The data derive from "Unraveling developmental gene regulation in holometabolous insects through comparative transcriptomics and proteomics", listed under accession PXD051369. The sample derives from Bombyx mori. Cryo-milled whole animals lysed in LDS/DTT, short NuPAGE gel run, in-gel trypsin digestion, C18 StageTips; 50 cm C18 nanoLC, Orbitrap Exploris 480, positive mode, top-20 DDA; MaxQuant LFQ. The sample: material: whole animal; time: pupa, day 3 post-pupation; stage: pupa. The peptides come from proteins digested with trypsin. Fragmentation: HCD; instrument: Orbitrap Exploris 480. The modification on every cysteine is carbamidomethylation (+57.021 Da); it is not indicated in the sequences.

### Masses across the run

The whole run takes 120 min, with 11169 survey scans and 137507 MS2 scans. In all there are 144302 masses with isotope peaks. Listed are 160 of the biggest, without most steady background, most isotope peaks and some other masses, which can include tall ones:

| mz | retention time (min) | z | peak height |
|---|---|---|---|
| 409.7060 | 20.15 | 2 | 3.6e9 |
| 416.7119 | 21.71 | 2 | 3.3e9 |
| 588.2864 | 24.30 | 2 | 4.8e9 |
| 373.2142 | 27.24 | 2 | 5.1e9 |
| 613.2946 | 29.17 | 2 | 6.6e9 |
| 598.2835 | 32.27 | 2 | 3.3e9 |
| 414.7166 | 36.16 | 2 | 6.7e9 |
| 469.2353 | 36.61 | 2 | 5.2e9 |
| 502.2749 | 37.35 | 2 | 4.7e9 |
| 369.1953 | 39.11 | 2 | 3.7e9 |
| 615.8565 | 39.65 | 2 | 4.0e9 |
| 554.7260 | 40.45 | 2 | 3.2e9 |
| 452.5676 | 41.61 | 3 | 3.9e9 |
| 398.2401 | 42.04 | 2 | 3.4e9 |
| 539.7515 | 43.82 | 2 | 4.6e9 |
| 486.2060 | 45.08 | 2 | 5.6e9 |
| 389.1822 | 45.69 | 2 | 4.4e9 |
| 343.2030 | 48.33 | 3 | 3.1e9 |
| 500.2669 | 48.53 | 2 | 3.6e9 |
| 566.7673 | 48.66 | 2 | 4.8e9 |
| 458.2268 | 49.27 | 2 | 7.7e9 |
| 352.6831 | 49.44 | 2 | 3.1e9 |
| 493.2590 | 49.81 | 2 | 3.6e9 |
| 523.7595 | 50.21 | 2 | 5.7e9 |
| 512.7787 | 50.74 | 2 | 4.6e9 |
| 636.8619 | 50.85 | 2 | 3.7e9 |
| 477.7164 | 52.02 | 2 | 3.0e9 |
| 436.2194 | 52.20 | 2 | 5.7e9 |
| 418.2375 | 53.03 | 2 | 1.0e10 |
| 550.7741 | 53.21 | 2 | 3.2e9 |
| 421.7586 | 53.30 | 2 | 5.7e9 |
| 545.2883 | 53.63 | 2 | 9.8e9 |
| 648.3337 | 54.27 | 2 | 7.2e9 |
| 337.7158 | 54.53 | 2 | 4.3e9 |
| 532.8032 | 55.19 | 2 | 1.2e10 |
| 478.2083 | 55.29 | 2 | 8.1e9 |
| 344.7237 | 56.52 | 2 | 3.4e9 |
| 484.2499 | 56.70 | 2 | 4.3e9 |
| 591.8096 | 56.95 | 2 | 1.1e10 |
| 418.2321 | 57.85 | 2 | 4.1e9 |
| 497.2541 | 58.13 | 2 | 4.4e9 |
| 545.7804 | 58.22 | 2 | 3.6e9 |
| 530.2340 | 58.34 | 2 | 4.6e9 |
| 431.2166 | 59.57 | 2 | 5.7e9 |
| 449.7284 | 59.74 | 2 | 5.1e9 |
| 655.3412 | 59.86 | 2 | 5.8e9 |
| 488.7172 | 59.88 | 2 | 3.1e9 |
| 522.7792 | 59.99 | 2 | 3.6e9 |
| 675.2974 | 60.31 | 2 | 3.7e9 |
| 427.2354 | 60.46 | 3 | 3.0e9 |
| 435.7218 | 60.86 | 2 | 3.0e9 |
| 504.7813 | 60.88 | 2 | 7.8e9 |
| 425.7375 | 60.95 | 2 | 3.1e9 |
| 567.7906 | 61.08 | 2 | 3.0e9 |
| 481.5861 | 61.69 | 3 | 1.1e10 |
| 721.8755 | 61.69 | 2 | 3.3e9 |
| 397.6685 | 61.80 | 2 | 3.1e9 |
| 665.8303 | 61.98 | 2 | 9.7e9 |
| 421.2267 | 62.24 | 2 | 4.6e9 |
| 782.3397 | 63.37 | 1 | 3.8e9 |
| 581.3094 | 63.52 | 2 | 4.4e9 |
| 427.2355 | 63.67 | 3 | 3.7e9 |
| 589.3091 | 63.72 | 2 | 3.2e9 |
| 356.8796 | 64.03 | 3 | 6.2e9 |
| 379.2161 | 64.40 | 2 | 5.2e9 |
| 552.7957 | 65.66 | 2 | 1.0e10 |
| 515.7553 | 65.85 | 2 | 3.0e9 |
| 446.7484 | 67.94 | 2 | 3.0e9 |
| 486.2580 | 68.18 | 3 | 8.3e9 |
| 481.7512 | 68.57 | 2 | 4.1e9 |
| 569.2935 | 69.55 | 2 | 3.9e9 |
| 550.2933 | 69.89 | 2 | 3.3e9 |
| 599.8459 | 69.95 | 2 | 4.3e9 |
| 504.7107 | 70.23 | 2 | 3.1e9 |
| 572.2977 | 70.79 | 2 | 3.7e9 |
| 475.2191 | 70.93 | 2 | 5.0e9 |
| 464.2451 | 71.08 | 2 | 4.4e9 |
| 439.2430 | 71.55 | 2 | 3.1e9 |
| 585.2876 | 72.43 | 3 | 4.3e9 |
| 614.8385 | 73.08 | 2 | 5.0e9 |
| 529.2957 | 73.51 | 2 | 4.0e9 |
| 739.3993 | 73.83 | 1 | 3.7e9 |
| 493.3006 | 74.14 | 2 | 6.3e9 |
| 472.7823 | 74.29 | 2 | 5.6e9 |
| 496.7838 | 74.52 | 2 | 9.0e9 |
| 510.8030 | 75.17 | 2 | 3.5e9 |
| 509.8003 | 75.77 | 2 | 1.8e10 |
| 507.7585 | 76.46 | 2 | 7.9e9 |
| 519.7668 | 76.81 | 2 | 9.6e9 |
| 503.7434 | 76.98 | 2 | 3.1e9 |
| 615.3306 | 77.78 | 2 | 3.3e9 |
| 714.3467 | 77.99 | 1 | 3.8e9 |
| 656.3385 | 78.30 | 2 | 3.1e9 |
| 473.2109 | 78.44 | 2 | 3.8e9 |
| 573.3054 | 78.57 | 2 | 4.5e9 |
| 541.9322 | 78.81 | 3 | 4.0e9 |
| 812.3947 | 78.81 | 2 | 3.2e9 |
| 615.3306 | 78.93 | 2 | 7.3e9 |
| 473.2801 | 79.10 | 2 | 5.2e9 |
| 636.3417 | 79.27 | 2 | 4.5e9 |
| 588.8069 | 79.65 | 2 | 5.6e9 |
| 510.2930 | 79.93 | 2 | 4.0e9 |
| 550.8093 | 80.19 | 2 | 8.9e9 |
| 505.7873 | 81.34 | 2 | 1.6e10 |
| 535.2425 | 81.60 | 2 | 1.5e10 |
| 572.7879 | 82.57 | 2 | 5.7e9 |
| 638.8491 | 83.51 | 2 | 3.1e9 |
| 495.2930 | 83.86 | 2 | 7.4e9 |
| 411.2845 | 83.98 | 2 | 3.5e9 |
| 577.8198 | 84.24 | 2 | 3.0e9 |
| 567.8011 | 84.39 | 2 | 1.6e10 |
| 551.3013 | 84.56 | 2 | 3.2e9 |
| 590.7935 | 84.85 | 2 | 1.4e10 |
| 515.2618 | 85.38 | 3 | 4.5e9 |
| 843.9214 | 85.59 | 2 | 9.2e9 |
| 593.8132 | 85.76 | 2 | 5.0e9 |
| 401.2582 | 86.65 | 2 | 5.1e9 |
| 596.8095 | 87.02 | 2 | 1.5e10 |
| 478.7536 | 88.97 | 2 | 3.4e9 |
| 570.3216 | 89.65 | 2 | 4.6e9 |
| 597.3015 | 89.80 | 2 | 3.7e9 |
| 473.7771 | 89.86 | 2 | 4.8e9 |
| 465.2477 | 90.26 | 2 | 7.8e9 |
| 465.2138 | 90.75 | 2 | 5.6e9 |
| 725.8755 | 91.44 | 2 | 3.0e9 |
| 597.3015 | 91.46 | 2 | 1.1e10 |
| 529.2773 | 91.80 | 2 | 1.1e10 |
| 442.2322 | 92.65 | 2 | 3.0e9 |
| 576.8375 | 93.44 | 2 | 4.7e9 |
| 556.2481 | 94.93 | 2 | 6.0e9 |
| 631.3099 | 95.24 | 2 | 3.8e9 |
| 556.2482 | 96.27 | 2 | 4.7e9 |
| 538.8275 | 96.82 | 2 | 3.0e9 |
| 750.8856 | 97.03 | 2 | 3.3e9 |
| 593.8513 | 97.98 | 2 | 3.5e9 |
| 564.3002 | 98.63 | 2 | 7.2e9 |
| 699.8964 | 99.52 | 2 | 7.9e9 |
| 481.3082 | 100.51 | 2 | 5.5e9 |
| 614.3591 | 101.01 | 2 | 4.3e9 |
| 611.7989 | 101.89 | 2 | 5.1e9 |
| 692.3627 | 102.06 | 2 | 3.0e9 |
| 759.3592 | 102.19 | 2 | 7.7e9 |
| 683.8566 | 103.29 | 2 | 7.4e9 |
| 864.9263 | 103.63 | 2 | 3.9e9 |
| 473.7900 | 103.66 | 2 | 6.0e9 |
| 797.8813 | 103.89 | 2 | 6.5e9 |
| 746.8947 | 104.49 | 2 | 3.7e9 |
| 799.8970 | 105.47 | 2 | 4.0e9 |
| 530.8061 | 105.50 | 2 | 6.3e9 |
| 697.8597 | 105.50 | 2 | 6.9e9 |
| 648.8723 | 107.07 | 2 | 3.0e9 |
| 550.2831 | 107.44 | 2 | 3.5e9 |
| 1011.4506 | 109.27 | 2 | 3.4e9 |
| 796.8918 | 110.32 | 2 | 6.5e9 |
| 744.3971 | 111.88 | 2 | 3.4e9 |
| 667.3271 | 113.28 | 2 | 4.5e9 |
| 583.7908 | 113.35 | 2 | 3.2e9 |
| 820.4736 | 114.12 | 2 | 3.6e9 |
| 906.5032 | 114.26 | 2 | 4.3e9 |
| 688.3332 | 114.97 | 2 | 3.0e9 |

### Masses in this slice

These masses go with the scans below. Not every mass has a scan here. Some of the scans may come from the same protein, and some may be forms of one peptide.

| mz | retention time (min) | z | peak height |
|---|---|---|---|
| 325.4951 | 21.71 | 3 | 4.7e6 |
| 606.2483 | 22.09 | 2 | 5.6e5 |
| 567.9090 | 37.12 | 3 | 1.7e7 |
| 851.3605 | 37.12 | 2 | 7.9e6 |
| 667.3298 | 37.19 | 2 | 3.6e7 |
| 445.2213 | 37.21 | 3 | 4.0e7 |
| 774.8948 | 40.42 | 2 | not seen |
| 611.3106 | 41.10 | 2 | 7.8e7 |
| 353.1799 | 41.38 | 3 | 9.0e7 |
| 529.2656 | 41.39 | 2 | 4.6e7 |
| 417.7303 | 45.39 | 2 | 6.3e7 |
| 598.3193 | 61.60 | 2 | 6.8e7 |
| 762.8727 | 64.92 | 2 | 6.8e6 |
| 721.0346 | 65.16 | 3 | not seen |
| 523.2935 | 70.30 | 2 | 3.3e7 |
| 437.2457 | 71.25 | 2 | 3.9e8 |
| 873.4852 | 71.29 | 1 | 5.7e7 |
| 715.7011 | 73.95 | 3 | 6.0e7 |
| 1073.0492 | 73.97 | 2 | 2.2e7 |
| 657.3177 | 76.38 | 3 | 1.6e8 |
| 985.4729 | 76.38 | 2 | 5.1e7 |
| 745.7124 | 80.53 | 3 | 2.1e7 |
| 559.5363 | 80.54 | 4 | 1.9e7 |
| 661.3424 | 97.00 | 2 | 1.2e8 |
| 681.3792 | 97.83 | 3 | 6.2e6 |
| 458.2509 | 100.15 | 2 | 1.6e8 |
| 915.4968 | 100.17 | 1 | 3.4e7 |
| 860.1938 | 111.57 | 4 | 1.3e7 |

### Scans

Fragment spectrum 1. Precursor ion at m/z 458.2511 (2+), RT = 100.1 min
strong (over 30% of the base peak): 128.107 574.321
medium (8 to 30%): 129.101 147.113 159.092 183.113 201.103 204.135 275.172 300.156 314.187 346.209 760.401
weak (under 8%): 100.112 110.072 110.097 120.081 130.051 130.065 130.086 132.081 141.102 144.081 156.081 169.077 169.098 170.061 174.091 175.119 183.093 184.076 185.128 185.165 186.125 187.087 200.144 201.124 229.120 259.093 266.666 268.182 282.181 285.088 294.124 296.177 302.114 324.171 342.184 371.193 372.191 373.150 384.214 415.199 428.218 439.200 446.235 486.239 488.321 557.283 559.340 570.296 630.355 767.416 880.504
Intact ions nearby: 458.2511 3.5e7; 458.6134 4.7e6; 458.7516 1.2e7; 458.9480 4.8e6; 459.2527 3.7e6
Ranked matches:
1. [Acetyl]-LWDLAAGK (prob. 0.85)
Source protein: Small ribosomal subunit protein RACK1 (692968, Q2F5M4)
Peak identities:
- a1, 128.107
- y1-H2O, 129.101
- y1-NH3, 130.086
- y1, 147.113
- Imm-W, 159.092
- int LA, 185.128
- y2-H2O, 186.125
- int DL-CO, 201.124
- y2, 204.135
- int DL, 229.120
- y3, 275.172
- int DLA, 300.156
- int WD, 302.114
- a2, 314.187
- b2-H2O, 324.171
- b2, 342.184
- y4, 346.209
- int DLAA, 371.193
- y7-NH3++, 372.191
- int WDL, 415.199
- b3-H2O, 439.200
- int WDLA, 486.239
- b4, 570.296
- y6, 574.321
- y7, 760.401

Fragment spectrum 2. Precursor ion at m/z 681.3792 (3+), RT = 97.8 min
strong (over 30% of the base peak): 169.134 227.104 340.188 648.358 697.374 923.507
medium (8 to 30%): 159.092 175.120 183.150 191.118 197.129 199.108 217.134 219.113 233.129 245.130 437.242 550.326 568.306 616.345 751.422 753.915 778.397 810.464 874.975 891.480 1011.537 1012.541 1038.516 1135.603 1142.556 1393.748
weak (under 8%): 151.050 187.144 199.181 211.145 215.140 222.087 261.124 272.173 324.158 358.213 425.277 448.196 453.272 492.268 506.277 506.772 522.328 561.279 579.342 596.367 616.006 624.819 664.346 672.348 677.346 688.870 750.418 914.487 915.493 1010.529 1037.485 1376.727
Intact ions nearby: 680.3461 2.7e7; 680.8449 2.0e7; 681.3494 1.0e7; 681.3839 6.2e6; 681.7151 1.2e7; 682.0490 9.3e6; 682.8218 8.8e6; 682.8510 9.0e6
Ranked matches:
1. VPPELIPALENCLPARPR (prob. 0.99)
Source protein: DnaJ homolog subfamily A member 1 (692990, Q2F5I7)
Peak identities:
- a2, 169.134
- y1, 175.120
- b2, 197.129
- y2, 272.173
- int PPE, 324.158
- int PEL, 340.188
- int PPEL, 437.242
- int PELI, 453.272
- y8++, 492.268
- int PPELI, 550.326
- y5-NH3, 579.342
- y5, 596.367
- y16+++, 616.006
- y16+++ 13C, 616.345
- y17+++, 648.358
- y12-NH3++, 688.870
- y12++, 697.374
- y13++, 753.915
- y14++, 810.464
- y15++, 874.975
- y16-H2O++, 914.487
- y16++, 923.507
- y12-NH3, 1376.727
- y12, 1393.748

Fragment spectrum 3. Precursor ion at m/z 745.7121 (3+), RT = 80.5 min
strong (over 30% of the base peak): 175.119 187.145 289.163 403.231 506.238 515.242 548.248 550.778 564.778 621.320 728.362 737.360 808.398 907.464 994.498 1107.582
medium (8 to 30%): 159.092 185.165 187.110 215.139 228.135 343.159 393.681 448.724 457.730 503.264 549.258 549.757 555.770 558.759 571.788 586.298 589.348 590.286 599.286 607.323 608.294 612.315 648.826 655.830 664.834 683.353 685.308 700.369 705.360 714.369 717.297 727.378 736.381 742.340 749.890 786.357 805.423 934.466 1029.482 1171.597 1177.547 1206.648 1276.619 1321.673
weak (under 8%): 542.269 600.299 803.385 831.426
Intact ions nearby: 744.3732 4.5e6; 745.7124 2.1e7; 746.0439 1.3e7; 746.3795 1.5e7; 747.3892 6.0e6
Ranked matches:
1. RFEDHTKDVLSVAFSVDNR (prob. 0.99)
Source protein: Small ribosomal subunit protein RACK1 (692968, Q2F5M4)
Peak identities:
- y1, 175.119
- int SV, 187.110
- y2, 289.163
- b5++, 343.159
- b6++, 393.681
- b7-H2O++, 448.724
- b7++, 457.730
- y4, 503.264
- b8-H2O++, 506.238
- b8++, 515.242
- b4, 548.248
- b9-H2O++, 555.770
- b9++, 564.778
- y5, 590.286
- b10-H2O++, 612.315
- b10++, 621.320
- b11-H2O++, 655.830
- b11++, 664.834
- b5, 685.308
- b12-H2O++, 705.360
- b12++, 714.369
- y6, 737.360
- b13++, 749.890
- b6, 786.357
- y7, 808.398
- y8, 907.464
- y9, 994.498
- b8, 1029.482
- y10, 1107.582
- y11, 1206.648
- y12, 1321.673

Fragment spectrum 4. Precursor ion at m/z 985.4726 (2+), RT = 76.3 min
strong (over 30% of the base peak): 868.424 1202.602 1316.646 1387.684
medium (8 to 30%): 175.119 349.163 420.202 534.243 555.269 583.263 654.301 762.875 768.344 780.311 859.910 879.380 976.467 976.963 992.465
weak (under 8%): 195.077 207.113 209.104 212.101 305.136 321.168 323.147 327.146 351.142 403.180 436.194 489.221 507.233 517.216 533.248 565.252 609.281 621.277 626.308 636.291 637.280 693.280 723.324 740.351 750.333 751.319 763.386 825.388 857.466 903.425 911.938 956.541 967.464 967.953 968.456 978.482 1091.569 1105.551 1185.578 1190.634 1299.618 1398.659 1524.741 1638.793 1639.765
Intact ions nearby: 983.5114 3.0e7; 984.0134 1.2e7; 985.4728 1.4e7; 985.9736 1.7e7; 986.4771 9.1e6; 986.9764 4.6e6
Ranked matches:
1. FSPNHANPIIVSCGWDR (prob. 0.99)
Source protein: Small ribosomal subunit protein RACK1 (692968, Q2F5M4)
Peak identities:
- y1, 175.119
- a2, 207.113
- int HA, 209.104
- int PN, 212.101
- int NHA, 323.147
- int PNH, 349.163
- int PNHA, 420.202
- int SPNH, 436.194
- y4, 533.248
- int PNHAN, 534.243
- a5, 555.269
- b5-H2O, 565.252
- b5, 583.263
- a6, 626.308
- b6-H2O, 636.291
- b6-NH3, 637.280
- b6, 654.301
- y5, 693.280
- a7, 740.351
- b7-H2O, 750.333
- b7-NH3, 751.319
- y13++, 762.875
- b7, 768.344
- y6, 780.311
- y15-NH3++, 859.910
- y15++, 868.424
- y7, 879.380
- y16-NH3++, 903.425
- y16++, 911.938
- precursor-H2O++, 976.467
- precursor-NH3++, 976.963
- b9, 978.482
- y8, 992.465
- b10, 1091.569
- y9, 1105.551
- y10-NH3, 1185.578
- b11, 1190.634
- y10, 1202.602
- y11-NH3, 1299.618
- y11, 1316.646
- y12, 1387.684
- y13, 1524.741
- y14, 1638.793

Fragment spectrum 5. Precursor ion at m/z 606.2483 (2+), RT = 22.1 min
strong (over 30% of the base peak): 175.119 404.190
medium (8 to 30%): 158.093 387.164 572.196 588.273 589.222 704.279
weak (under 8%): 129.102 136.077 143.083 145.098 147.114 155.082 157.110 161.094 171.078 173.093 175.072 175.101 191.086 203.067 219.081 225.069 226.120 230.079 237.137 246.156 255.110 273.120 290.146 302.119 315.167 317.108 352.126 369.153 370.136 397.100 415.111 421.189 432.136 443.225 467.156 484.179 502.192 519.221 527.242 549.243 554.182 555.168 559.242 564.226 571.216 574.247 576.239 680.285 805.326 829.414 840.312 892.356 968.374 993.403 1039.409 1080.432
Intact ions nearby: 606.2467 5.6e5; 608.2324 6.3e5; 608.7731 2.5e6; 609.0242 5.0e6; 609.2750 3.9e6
Ranked matches:
1. ATAGACMQCNK (prob. 0.90)
Source protein: Protein AF-10 (A0A8R2DNS4)
Peak identities:
- y1-H2O, 129.102
- a2, 145.098
- y1, 147.114
- b2-H2O, 155.082
- b2, 173.093
- b3-H2O, 226.120
- y3, 421.189
- y4, 549.243
- y5, 680.285
- y6, 840.312
- y8, 968.374
- y9, 1039.409

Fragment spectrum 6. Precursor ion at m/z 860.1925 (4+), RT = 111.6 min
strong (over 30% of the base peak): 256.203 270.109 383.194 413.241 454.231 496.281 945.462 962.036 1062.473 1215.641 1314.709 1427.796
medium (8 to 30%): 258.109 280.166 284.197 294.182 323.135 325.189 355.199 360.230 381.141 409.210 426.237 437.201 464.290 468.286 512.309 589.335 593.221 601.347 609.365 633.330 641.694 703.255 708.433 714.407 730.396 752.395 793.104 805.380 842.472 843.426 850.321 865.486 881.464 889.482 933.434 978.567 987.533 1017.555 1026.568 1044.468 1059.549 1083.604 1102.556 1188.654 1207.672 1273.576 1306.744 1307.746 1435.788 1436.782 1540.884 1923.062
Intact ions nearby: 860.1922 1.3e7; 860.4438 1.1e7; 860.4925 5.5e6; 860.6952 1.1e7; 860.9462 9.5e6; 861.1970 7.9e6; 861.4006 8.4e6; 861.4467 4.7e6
Ranked matches:
1. IVFSGEGDQEPNLEPGDLIIVLDEKEHGIFK (prob. 0.99)
Source protein: DnaJ homolog subfamily A member 1 (692990, Q2F5I7)
Peak identities:
- int QE, 258.109
- int PGD, 270.109
- y2, 294.182
- int PNL, 325.189
- b3, 360.230
- int PGDL, 383.194
- int EPNL, 454.231
- y4, 464.290
- int PGDLI, 496.281
- y5, 601.347
- int PGDLII, 609.365
- b6, 633.330
- y17+++, 641.694
- y12++, 714.407
- y6, 730.396
- b8, 805.380
- b9, 933.434
- y17++, 962.036
- y8, 987.533
- y18-H2O++, 1017.555
- y18++, 1026.568
- b10-H2O, 1044.468
- b10, 1062.473
- y9, 1102.556
- y21++, 1188.654
- y10, 1215.641
- b12, 1273.576
- y11, 1314.709
- y12, 1427.796
- y13, 1540.884
- y17, 1923.062

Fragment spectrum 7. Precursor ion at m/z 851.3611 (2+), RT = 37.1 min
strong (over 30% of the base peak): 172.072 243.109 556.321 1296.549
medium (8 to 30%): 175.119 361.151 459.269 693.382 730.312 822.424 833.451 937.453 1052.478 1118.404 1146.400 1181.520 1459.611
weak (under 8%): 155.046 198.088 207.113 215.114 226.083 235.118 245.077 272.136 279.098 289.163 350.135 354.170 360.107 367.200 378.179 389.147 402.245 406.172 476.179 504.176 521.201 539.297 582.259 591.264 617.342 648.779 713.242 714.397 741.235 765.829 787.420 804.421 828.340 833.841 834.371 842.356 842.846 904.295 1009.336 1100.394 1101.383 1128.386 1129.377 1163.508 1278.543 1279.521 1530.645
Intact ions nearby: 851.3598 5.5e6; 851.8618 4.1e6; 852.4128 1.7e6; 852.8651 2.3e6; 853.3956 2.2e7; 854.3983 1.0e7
Ranked matches:
1. GNAYDEDDEHPGLNR (prob. 0.99)
Source protein: DnaJ homolog subfamily A member 1 (692990, Q2F5I7)
Peak identities:
- b2-NH3, 155.046
- b2, 172.072
- y1, 175.119
- a3, 215.114
- b3-NH3, 226.083
- int HP, 235.118
- b3, 243.109
- int DE, 245.077
- y2-NH3, 272.136
- int YD, 279.098
- y2, 289.163
- int AYD, 350.135
- int DED, 360.107
- a4, 378.179
- b4-NH3, 389.147
- y3, 402.245
- b4, 406.172
- y4, 459.269
- b5-NH3, 504.176
- b5, 521.201
- y5-NH3, 539.297
- y5, 556.321
- y10-H2O++, 582.259
- y10++, 591.264
- y11++, 648.779
- y6, 693.382
- y12++, 730.312
- y13++, 765.829
- y7-H2O, 804.421
- y7, 822.424
- precursor-H2O++, 842.356
- precursor-NH3++, 842.846
- y8, 937.453
- b9, 1009.336
- y9, 1052.478
- a10, 1118.404
- b10-H2O, 1128.386
- b10-NH3, 1129.377
- b10, 1146.400
- y10-H2O, 1163.508
- y10, 1181.520
- y11-H2O, 1278.543
- y11-NH3, 1279.521
- y11, 1296.549
- y12, 1459.611
- y13, 1530.645

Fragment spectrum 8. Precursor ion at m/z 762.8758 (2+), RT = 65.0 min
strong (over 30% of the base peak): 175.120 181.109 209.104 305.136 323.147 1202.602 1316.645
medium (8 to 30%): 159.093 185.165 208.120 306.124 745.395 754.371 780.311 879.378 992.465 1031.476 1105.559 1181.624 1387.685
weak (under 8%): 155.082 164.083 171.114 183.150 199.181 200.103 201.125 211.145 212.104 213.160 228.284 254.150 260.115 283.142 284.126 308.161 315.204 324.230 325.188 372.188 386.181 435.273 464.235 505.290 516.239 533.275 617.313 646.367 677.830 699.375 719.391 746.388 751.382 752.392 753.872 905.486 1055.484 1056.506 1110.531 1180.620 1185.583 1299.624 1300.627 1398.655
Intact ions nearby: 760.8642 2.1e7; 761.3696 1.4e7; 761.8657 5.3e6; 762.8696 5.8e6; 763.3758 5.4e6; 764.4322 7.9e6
Against scan 4, this peptide measures about 445.19 Da lighter. The peaks in common include that scan's y1, y6, y7, y8, y10, y11 and y12. Shifted by that mass: scan 4's b6 to 209.104 (b2 here), b7 to 323.147 (b3 here), b10 to 646.367 (b6 here).
Ranked matches:
1. HANPIIVSCGWDR (prob. 0.99)
Source protein: Small ribosomal subunit protein RACK1 (692968, Q2F5M4)
Peak identities:
- Imm-W, 159.093
- y1, 175.120
- a2, 181.109
- int PI-CO, 183.150
- int IV-CO, 185.165
- b2, 209.104
- int PI, 211.145
- int NP, 212.104
- int IV, 213.160
- int ANP, 283.142
- b3-H2O, 305.136
- b3-NH3, 306.124
- b3, 323.147
- int PII, 324.230
- int NPI, 325.188
- b6, 646.367
- precursor-H2O++, 753.872
- y6, 780.311
- y7, 879.378
- y8, 992.465
- y10-NH3, 1185.583
- y10, 1202.602
- y11-NH3, 1299.624
- y11-NH3 13C, 1300.627
- y11, 1316.645
- y12, 1387.685

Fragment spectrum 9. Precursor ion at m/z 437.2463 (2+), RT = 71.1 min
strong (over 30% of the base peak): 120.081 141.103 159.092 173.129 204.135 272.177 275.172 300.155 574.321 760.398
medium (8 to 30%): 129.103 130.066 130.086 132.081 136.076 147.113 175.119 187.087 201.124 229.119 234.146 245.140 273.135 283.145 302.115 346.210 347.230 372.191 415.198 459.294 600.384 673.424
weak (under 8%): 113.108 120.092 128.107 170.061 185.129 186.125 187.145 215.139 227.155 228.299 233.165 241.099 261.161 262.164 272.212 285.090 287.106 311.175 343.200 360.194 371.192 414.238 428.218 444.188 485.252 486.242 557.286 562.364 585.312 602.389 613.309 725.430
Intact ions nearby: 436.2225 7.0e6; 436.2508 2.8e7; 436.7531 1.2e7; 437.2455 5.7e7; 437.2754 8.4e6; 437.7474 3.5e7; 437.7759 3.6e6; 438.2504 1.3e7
Relative to scan 1, this peptide measures about 42.01 Da lighter. Recurring here: scan 1's y1, y2, y3, y4, y6 and y7.
Ranked matches:
1. LWDLAAGK (prob. 0.99)
Source protein: Small ribosomal subunit protein RACK1 (692968, Q2F5M4)
Peak identities:
- y1-H2O, 129.103
- y1-NH3, 130.086
- y1, 147.113
- Imm-W, 159.092
- y2-H2O, 186.125
- y2, 204.135
- a2, 272.177
- y3, 275.172
- int DLA, 300.155
- y4, 346.210
- int DLAA, 371.192
- y7-NH3++, 372.191
- b3, 415.198
- y5, 459.294
- y6, 574.321
- y7, 760.398

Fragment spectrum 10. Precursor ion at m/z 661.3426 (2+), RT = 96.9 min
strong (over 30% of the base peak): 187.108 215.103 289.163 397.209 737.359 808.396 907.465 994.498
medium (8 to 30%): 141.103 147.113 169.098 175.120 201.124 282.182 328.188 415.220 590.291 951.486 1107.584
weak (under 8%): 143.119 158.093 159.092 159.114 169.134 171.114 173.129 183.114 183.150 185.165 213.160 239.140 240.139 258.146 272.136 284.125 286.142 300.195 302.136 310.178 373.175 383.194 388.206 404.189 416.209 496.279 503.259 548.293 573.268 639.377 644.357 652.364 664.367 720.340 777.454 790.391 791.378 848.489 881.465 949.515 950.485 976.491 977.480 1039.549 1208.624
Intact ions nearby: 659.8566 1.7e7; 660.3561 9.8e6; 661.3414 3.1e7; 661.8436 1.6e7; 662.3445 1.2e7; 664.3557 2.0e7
Compared with scan 3, this peptide measures about 913.44 Da lighter. The peaks in common include that scan's y2, y4, y5, y6, y7, y8, y9 and y10.
Ranked matches:
1. DVLSVAFSVDNR (prob. 0.99)
Source protein: Small ribosomal subunit protein RACK1 (692968, Q2F5M4)
Peak identities:
- int VA-CO, 143.119
- y1-NH3, 158.093
- int VA, 171.114
- int LS-CO, 173.129
- y1, 175.120
- int LS-H2O, 183.114
- int VL-CO, 185.165
- a2, 187.108
- int LS, 201.124
- int VL, 213.160
- b2, 215.103
- int SVA, 258.146
- y2-NH3, 272.136
- int SVD-H2O, 284.125
- y2, 289.163
- a3, 300.195
- int SVD, 302.136
- b3-H2O, 310.178
- b3, 328.188
- b4-H2O, 397.209
- y3, 404.189
- b4, 415.220
- b5-H2O, 496.279
- y4, 503.259
- y5-NH3, 573.268
- y5, 590.291
- y6-NH3, 720.340
- y6, 737.359
- y7-H2O, 790.391
- y7-NH3, 791.378
- y7, 808.396
- y8, 907.465
- y9-H2O, 976.491
- y9-NH3, 977.480
- y9, 994.498
- y10, 1107.584

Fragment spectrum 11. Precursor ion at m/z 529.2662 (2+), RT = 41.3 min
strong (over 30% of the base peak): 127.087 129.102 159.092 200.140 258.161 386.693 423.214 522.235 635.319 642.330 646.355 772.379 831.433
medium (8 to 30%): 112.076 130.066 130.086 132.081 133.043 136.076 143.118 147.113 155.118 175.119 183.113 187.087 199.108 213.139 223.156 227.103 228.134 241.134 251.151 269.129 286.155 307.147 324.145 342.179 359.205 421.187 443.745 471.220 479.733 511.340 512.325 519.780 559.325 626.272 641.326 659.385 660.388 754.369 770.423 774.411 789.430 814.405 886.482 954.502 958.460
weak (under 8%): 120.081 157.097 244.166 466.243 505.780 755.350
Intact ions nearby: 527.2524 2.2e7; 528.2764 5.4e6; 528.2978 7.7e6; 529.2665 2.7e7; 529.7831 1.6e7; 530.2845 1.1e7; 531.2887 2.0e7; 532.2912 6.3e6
Ranked matches:
1. VWHLTNCK (prob. 0.99)
Source protein: Small ribosomal subunit protein RACK1 (692968, Q2F5M4)
Peak identities:
- y1-H2O, 129.102
- y1-NH3, 130.086
- Imm-C(cam), 133.043
- y1, 147.113
- Imm-W, 159.092
- a2, 258.161
- b2, 286.155
- y2, 307.147
- y6++, 386.693
- y3, 421.187
- b3, 423.214
- int HLTN, 466.243
- y7-NH3++, 471.220
- y7++, 479.733
- y4, 522.235
- y5, 635.319
- y6-H2O, 754.369
- y6-NH3, 755.350
- y6, 772.379
- y7, 958.460

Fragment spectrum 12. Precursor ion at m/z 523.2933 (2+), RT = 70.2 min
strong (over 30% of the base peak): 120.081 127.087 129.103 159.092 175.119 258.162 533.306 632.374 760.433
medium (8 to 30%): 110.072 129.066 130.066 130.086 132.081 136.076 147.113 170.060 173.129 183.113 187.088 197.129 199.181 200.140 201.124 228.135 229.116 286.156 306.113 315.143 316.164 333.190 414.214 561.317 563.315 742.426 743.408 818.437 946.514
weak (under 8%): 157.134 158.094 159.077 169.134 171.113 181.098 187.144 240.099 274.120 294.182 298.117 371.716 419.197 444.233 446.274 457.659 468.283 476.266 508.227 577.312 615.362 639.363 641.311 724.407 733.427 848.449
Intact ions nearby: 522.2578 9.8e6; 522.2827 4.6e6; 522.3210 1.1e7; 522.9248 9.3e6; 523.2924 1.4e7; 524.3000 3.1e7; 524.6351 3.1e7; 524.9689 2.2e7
Ranked matches:
1. VWQVSISAR (prob. 0.99)
Source protein: Small ribosomal subunit protein RACK1 (692968, Q2F5M4)
Peak identities:
- y1-NH3, 158.094
- int SA, 159.077
- Imm-W, 159.092
- int SI-CO, 173.129
- y1, 175.119
- int SI-H2O, 183.113
- int QV-CO, 200.140
- int SI, 201.124
- int QV, 228.135
- a2, 258.162
- b2, 286.156
- y3-NH3, 316.164
- y3, 333.190
- y7-H2O++, 371.716
- b3, 414.214
- y4, 446.274
- y5, 533.306
- y6, 632.374
- y7-H2O, 742.426
- y7-NH3, 743.408
- y7, 760.433
- y8, 946.514

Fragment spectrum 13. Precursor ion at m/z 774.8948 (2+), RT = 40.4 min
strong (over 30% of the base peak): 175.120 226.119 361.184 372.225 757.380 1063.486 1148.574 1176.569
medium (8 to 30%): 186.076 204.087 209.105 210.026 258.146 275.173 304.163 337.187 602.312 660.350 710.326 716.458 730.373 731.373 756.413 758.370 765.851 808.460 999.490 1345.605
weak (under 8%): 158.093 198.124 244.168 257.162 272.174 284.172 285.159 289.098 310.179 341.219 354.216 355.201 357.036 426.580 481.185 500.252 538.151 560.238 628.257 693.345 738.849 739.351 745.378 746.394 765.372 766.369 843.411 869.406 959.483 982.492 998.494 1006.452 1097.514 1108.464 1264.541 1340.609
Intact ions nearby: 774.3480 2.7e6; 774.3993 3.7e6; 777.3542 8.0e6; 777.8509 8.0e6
Ranked matches:
1. LTRDENNYGIPQK picked at isotope +1 (prob. 0.90)
Source protein: Small ribosomal subunit protein RACK1 (692968, Q2F5M4)
Peak identities:
- y2-H2O, 257.162
- y2-NH3, 258.146
- y2, 275.173
- b3-NH3, 354.216
- y3-NH3, 355.201
- y3, 372.225
- b9, 1063.486
- a10, 1148.574
- b10, 1176.569

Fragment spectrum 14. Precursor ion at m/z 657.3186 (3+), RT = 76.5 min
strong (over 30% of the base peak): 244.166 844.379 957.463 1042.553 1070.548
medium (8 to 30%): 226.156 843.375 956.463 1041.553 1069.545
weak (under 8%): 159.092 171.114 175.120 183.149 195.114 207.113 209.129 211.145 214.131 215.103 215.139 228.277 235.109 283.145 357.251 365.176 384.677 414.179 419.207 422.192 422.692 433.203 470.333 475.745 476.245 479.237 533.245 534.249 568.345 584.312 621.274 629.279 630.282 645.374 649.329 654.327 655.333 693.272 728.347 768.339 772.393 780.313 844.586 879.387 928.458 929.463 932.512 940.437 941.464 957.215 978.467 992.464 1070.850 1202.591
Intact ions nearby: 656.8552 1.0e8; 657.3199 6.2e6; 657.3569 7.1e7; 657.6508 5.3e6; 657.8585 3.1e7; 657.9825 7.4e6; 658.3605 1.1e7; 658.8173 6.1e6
The same neutral mass as scan 4, in a different charge state and at about the same time. The peaks in common include scan 4's b9, y1, y4, y5, y6, y7, y8 and y10.
Ranked matches:
1. FSPNHANPIIVSCGWDR (prob. 0.90)
Source protein: Small ribosomal subunit protein RACK1 (692968, Q2F5M4)
Peak identities:
- Imm-W, 159.092
- y1, 175.120
- a2, 207.113
- b2, 235.109
- b7++, 384.677
- b8++, 433.203
- y4, 533.245
- y5, 693.272
- b7, 768.339
- y6, 780.313
- y7, 879.387
- b9, 978.467
- y8, 992.464
- y10, 1202.591

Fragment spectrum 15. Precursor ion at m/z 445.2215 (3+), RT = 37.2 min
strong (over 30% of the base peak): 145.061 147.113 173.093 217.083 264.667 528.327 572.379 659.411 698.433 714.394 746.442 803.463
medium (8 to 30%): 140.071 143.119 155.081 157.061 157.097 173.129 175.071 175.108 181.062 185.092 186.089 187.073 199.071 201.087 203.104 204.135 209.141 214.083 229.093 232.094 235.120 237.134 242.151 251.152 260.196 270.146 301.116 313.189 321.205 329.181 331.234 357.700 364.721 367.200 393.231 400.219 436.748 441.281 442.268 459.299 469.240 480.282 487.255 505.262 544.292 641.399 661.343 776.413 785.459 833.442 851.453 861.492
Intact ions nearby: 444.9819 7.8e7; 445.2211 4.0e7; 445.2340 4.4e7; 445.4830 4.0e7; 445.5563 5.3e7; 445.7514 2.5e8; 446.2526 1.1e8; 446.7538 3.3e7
Ranked matches:
1. DENNYGIPQKR (prob. 0.90)
Source protein: Small ribosomal subunit protein RACK1 (692968, Q2F5M4)
Peak identities:
- a2, 217.083
- y4++, 264.667
- y5++, 321.205
- y4, 528.327
- y5, 641.399
- y6, 698.433
- y7, 861.492
Likely co-fragmented peptide: AETTSTVHVHPHLYGK/4 at m/z 444.98, with y1 147.113, b2 201.087, y2 204.135, y3 367.200, y4 480.282, y6 714.394, y7 851.453

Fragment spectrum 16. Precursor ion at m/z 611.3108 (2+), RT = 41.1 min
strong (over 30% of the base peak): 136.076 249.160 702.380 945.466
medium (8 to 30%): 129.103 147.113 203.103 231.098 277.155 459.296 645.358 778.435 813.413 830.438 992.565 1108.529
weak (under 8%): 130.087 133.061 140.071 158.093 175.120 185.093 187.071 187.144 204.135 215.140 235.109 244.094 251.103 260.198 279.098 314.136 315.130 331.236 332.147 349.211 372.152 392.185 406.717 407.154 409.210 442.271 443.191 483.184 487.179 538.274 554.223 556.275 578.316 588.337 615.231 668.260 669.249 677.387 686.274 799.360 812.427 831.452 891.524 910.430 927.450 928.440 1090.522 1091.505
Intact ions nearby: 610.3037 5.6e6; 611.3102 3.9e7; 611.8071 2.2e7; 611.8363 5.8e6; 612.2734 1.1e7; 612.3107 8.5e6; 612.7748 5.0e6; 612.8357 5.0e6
Ranked matches:
1. IYDQGGEQALK (prob. 0.99)
Source protein: DnaJ homolog subfamily A member 1 (692990, Q2F5I7)
Peak identities:
- y1-H2O, 129.103
- y1-NH3, 130.087
- Imm-Y, 136.076
- y1, 147.113
- int GE, 187.071
- int DQ, 244.094
- a2, 249.160
- int YD-CO, 251.103
- y2, 260.198
- b2, 277.155
- int YD, 279.098
- int GEQ, 315.130
- y3, 331.236
- int QGGE, 372.152
- b3, 392.185
- y8-H2O++, 406.717
- y4-NH3, 442.271
- y4, 459.296
- y5, 588.337
- y6, 645.358
- y7, 702.380
- y8-H2O, 812.427
- y8-NH3, 813.413
- y8, 830.438
- y9-H2O, 927.450
- y9-NH3, 928.440
- y9, 945.466
- y10-H2O, 1090.522
- y10-NH3, 1091.505
- y10, 1108.529

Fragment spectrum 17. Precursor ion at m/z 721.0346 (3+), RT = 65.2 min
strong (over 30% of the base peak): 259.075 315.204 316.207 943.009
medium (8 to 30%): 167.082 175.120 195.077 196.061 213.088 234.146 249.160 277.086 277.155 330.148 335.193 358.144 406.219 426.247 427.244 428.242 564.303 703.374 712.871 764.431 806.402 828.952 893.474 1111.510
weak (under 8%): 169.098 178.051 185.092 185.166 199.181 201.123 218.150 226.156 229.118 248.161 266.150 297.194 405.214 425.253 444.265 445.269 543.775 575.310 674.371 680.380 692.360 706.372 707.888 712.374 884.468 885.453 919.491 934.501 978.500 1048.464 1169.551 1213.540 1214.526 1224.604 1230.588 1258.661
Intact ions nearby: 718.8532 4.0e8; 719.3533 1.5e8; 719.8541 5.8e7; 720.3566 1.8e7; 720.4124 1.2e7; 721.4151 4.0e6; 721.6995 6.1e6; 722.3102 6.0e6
Ranked matches:
1. EM[Oxidation]VEELRPEIINQTQTSK (prob. 0.99)
Source protein: Small ribosomal subunit protein RACK1 (692968, Q2F5M4)
Peak identities:
- b2-CH4SO, 213.088
- y2, 234.146
- b2-H2O, 259.075
- b2, 277.086
- y3, 335.193
- b3-H2O, 358.144
- y5, 564.303
- y6, 692.360
- y12++, 707.888
- y13++, 764.431
- y7, 806.402
- y14++, 828.952
- y15-H2O++, 884.468
- y15++, 893.474
- y8, 919.491
- y16-NH3++, 934.501
- y16++, 943.009
- b9-H2O, 1111.510
- b10-H2O, 1224.604
- y11, 1258.661

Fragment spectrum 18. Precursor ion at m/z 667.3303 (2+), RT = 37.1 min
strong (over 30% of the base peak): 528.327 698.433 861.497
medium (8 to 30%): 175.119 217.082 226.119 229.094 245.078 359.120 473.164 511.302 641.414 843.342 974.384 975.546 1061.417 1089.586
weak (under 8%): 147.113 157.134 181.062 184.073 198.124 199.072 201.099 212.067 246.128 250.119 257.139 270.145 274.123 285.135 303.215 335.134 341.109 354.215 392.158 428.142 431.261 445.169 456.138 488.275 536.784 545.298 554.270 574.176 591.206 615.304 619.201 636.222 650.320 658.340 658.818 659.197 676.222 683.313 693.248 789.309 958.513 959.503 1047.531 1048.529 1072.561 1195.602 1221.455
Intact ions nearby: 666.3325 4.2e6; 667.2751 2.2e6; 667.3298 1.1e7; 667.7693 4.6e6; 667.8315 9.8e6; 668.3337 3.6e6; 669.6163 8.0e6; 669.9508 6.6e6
Same neutral mass as scan 15, at another charge and at about the same time. The peaks in common include that scan's y4, y5, y6 and y7.
Ranked matches:
1. DENNYGIPQKR (prob. 0.99)
Source protein: Small ribosomal subunit protein RACK1 (692968, Q2F5M4)
Peak identities:
- y1, 175.119
- int PQ-CO, 198.124
- int NN-CO, 201.099
- a2, 217.082
- int PQ, 226.119
- int NN, 229.094
- b2, 245.078
- y2, 303.215
- int NYG, 335.134
- b3-H2O, 341.109
- int PQK, 354.215
- b3, 359.120
- int NNY, 392.158
- a4, 445.169
- b4-NH3, 456.138
- b4, 473.164
- y8++, 488.275
- y4-NH3, 511.302
- y4, 528.327
- y9-NH3++, 536.784
- y9++, 545.298
- b5-NH3, 619.201
- b5, 636.222
- y5, 641.414
- precursor-NH3++, 658.818
- b6-NH3, 676.222
- b6, 693.248
- y6, 698.433
- b7-NH3, 789.309
- y7, 861.497
- y8-NH3, 958.513
- y8, 975.546
- y9-NH3, 1072.561
- y9, 1089.586

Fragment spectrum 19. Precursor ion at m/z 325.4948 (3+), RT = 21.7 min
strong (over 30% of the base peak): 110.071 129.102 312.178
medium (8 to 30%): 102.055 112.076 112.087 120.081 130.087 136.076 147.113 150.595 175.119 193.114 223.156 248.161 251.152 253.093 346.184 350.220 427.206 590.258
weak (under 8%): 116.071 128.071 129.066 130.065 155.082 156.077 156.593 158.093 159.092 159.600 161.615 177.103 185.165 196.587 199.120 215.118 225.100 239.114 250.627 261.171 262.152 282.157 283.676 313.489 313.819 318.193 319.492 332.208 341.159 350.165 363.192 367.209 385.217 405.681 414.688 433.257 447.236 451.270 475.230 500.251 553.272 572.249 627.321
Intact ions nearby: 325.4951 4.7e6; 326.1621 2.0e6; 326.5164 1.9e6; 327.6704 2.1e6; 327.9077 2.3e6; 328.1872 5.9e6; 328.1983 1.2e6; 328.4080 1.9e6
Ranked matches:
1. [Acetyl]-RFEDHTK (prob. 0.80)
Source protein: Small ribosomal subunit protein RACK1 (692968, Q2F5M4), if the peptide is right
Peak identities:
- Imm-E, 102.055
- Imm-H, 110.071
- Imm-R-NH3, 112.087
- y2-NH3++, 116.071
- Imm-F, 120.081
- y1-H2O, 129.102
- y1-NH3, 130.087
- y1, 147.113
- y3++, 193.114
- b1, 199.120
- int DH-CO, 225.100
- int HT, 239.114
- y2, 248.161
- y4++, 250.627
- int DH, 253.093
- a2, 318.193
- precursor-H2O+++, 319.492
- b2, 346.184
- y3-H2O, 367.209
- y3, 385.217
- b6-H2O++, 405.681
- b6++, 414.688
- a3, 447.236
- b3, 475.230
- y4, 500.251
- b4-H2O, 572.249
- b4, 590.258

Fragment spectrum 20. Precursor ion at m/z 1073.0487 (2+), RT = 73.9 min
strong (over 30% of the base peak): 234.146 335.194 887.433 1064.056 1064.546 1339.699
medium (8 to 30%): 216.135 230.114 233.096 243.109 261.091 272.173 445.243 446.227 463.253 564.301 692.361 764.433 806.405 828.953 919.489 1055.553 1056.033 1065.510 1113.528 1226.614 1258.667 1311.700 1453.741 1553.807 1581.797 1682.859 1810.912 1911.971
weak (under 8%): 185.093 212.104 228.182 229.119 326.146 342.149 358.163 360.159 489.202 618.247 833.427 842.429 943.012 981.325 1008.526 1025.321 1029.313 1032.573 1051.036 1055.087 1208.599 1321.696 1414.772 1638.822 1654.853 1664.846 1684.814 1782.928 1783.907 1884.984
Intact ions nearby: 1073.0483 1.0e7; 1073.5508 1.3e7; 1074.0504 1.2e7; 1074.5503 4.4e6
Relative to scan 17, this peptide measures about 16.00 Da lighter. The peaks in common include scan 17's y5, y6, y7, y8, y11, y13++, y14++ and y16++. Shifted by that mass: that scan's b2 to 261.091.
Ranked matches:
1. EMVEELRPEIINQTQTSK (prob. 0.99)
Source protein: Small ribosomal subunit protein RACK1 (692968, Q2F5M4)
Peak identities:
- int QT-H2O, 212.104
- y2-H2O, 216.135
- int VE, 229.119
- int QT, 230.114
- a2, 233.096
- y2, 234.146
- int NQ, 243.109
- b2, 261.091
- y3, 335.194
- b3-H2O, 342.149
- int VEE, 358.163
- b3, 360.159
- y4-H2O, 445.243
- y4-NH3, 446.227
- y4, 463.253
- b4, 489.202
- y5, 564.301
- b5, 618.247
- y6, 692.361
- y13++, 764.433
- y7, 806.405
- y14++, 828.953
- b7, 887.433
- y8, 919.489
- y16++, 943.012
- y17++, 1008.526
- y9, 1032.573
- precursor-NH3++, 1064.546
- b9, 1113.528
- b10-H2O, 1208.599
- b10, 1226.614
- y11, 1258.667
- a11, 1311.700
- b11-H2O, 1321.696
- b11, 1339.699
- y12, 1414.772
- b12, 1453.741
- a13, 1553.807
- b13, 1581.797
- a14, 1654.853
- b14-H2O, 1664.846
- b14, 1682.859
- b15, 1810.912
- b16, 1911.971

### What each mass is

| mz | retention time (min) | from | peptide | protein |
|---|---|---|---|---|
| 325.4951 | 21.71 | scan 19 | [Acetyl]-RFEDHTK (uncertain) | Small ribosomal subunit protein RACK1 (Q2F5M4), if the peptide is right |
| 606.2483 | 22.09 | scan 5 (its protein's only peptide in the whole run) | ATAGACMQCNK | Protein AF-10 (A0A8R2DNS4) (rests on one peptide) |
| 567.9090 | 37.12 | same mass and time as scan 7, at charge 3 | GNAYDEDDEHPGLNR | DnaJ homolog subfamily A member 1 (Q2F5I7) |
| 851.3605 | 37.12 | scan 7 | GNAYDEDDEHPGLNR | DnaJ homolog subfamily A member 1 (Q2F5I7) |
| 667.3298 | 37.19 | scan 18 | DENNYGIPQKR | Small ribosomal subunit protein RACK1 (Q2F5M4) |
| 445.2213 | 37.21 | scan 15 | DENNYGIPQKR | Small ribosomal subunit protein RACK1 (Q2F5M4) |
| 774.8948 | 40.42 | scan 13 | LTRDENNYGIPQK picked at isotope +1 | Small ribosomal subunit protein RACK1 (Q2F5M4) |
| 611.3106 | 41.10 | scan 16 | IYDQGGEQALK | DnaJ homolog subfamily A member 1 (Q2F5I7) |
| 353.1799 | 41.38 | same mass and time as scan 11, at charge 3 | VWHLTNCK | Small ribosomal subunit protein RACK1 (Q2F5M4) |
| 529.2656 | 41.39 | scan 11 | VWHLTNCK | Small ribosomal subunit protein RACK1 (Q2F5M4) |
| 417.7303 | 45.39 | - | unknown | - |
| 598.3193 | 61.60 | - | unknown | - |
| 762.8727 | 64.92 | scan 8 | HANPIIVSCGWDR | Small ribosomal subunit protein RACK1 (Q2F5M4) |
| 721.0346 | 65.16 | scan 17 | EM[Oxidation]VEELRPEIINQTQTSK | Small ribosomal subunit protein RACK1 (Q2F5M4) |
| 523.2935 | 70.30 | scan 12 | VWQVSISAR | Small ribosomal subunit protein RACK1 (Q2F5M4) |
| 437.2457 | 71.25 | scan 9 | LWDLAAGK | Small ribosomal subunit protein RACK1 (Q2F5M4) |
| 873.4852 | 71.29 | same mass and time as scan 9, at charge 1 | LWDLAAGK | Small ribosomal subunit protein RACK1 (Q2F5M4) |
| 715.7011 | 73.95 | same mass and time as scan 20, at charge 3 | EMVEELRPEIINQTQTSK | Small ribosomal subunit protein RACK1 (Q2F5M4) |
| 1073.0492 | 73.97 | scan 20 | EMVEELRPEIINQTQTSK | Small ribosomal subunit protein RACK1 (Q2F5M4) |
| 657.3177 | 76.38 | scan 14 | FSPNHANPIIVSCGWDR | Small ribosomal subunit protein RACK1 (Q2F5M4) |
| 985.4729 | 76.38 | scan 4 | FSPNHANPIIVSCGWDR | Small ribosomal subunit protein RACK1 (Q2F5M4) |
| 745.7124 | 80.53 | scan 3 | RFEDHTKDVLSVAFSVDNR | Small ribosomal subunit protein RACK1 (Q2F5M4) |
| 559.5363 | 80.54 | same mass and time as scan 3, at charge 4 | RFEDHTKDVLSVAFSVDNR | Small ribosomal subunit protein RACK1 (Q2F5M4) |
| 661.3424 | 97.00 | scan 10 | DVLSVAFSVDNR | Small ribosomal subunit protein RACK1 (Q2F5M4) |
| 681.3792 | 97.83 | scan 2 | VPPELIPALENCLPARPR | DnaJ homolog subfamily A member 1 (Q2F5I7) |
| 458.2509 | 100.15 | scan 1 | [Acetyl]-LWDLAAGK | Small ribosomal subunit protein RACK1 (Q2F5M4) |
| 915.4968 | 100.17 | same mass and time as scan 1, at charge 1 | [Acetyl]-LWDLAAGK | Small ribosomal subunit protein RACK1 (Q2F5M4) |
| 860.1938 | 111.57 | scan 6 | IVFSGEGDQEPNLEPGDLIIVLDEKEHGIFK | DnaJ homolog subfamily A member 1 (Q2F5I7) |

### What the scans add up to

- Scans 1, 3, 4, 8, 9, 10, 11, 12, 13, 14, 15, 17, 18 and 20: 10 peptides of Small ribosomal subunit protein RACK1 (692968, Q2F5M4). These scans cover residues 45-58, 89-96, 100-118, 156-172, 176-183, 265-282 and 311-319 of its 319 residues. Scan 19 may belong here too.
- Scans 2, 6, 7 and 16: 4 peptides of DnaJ homolog subfamily A member 1 (692990, Q2F5I7). These scans cover residues 63-73, 226-256, 336-353 and 381-395 of its 401 residues.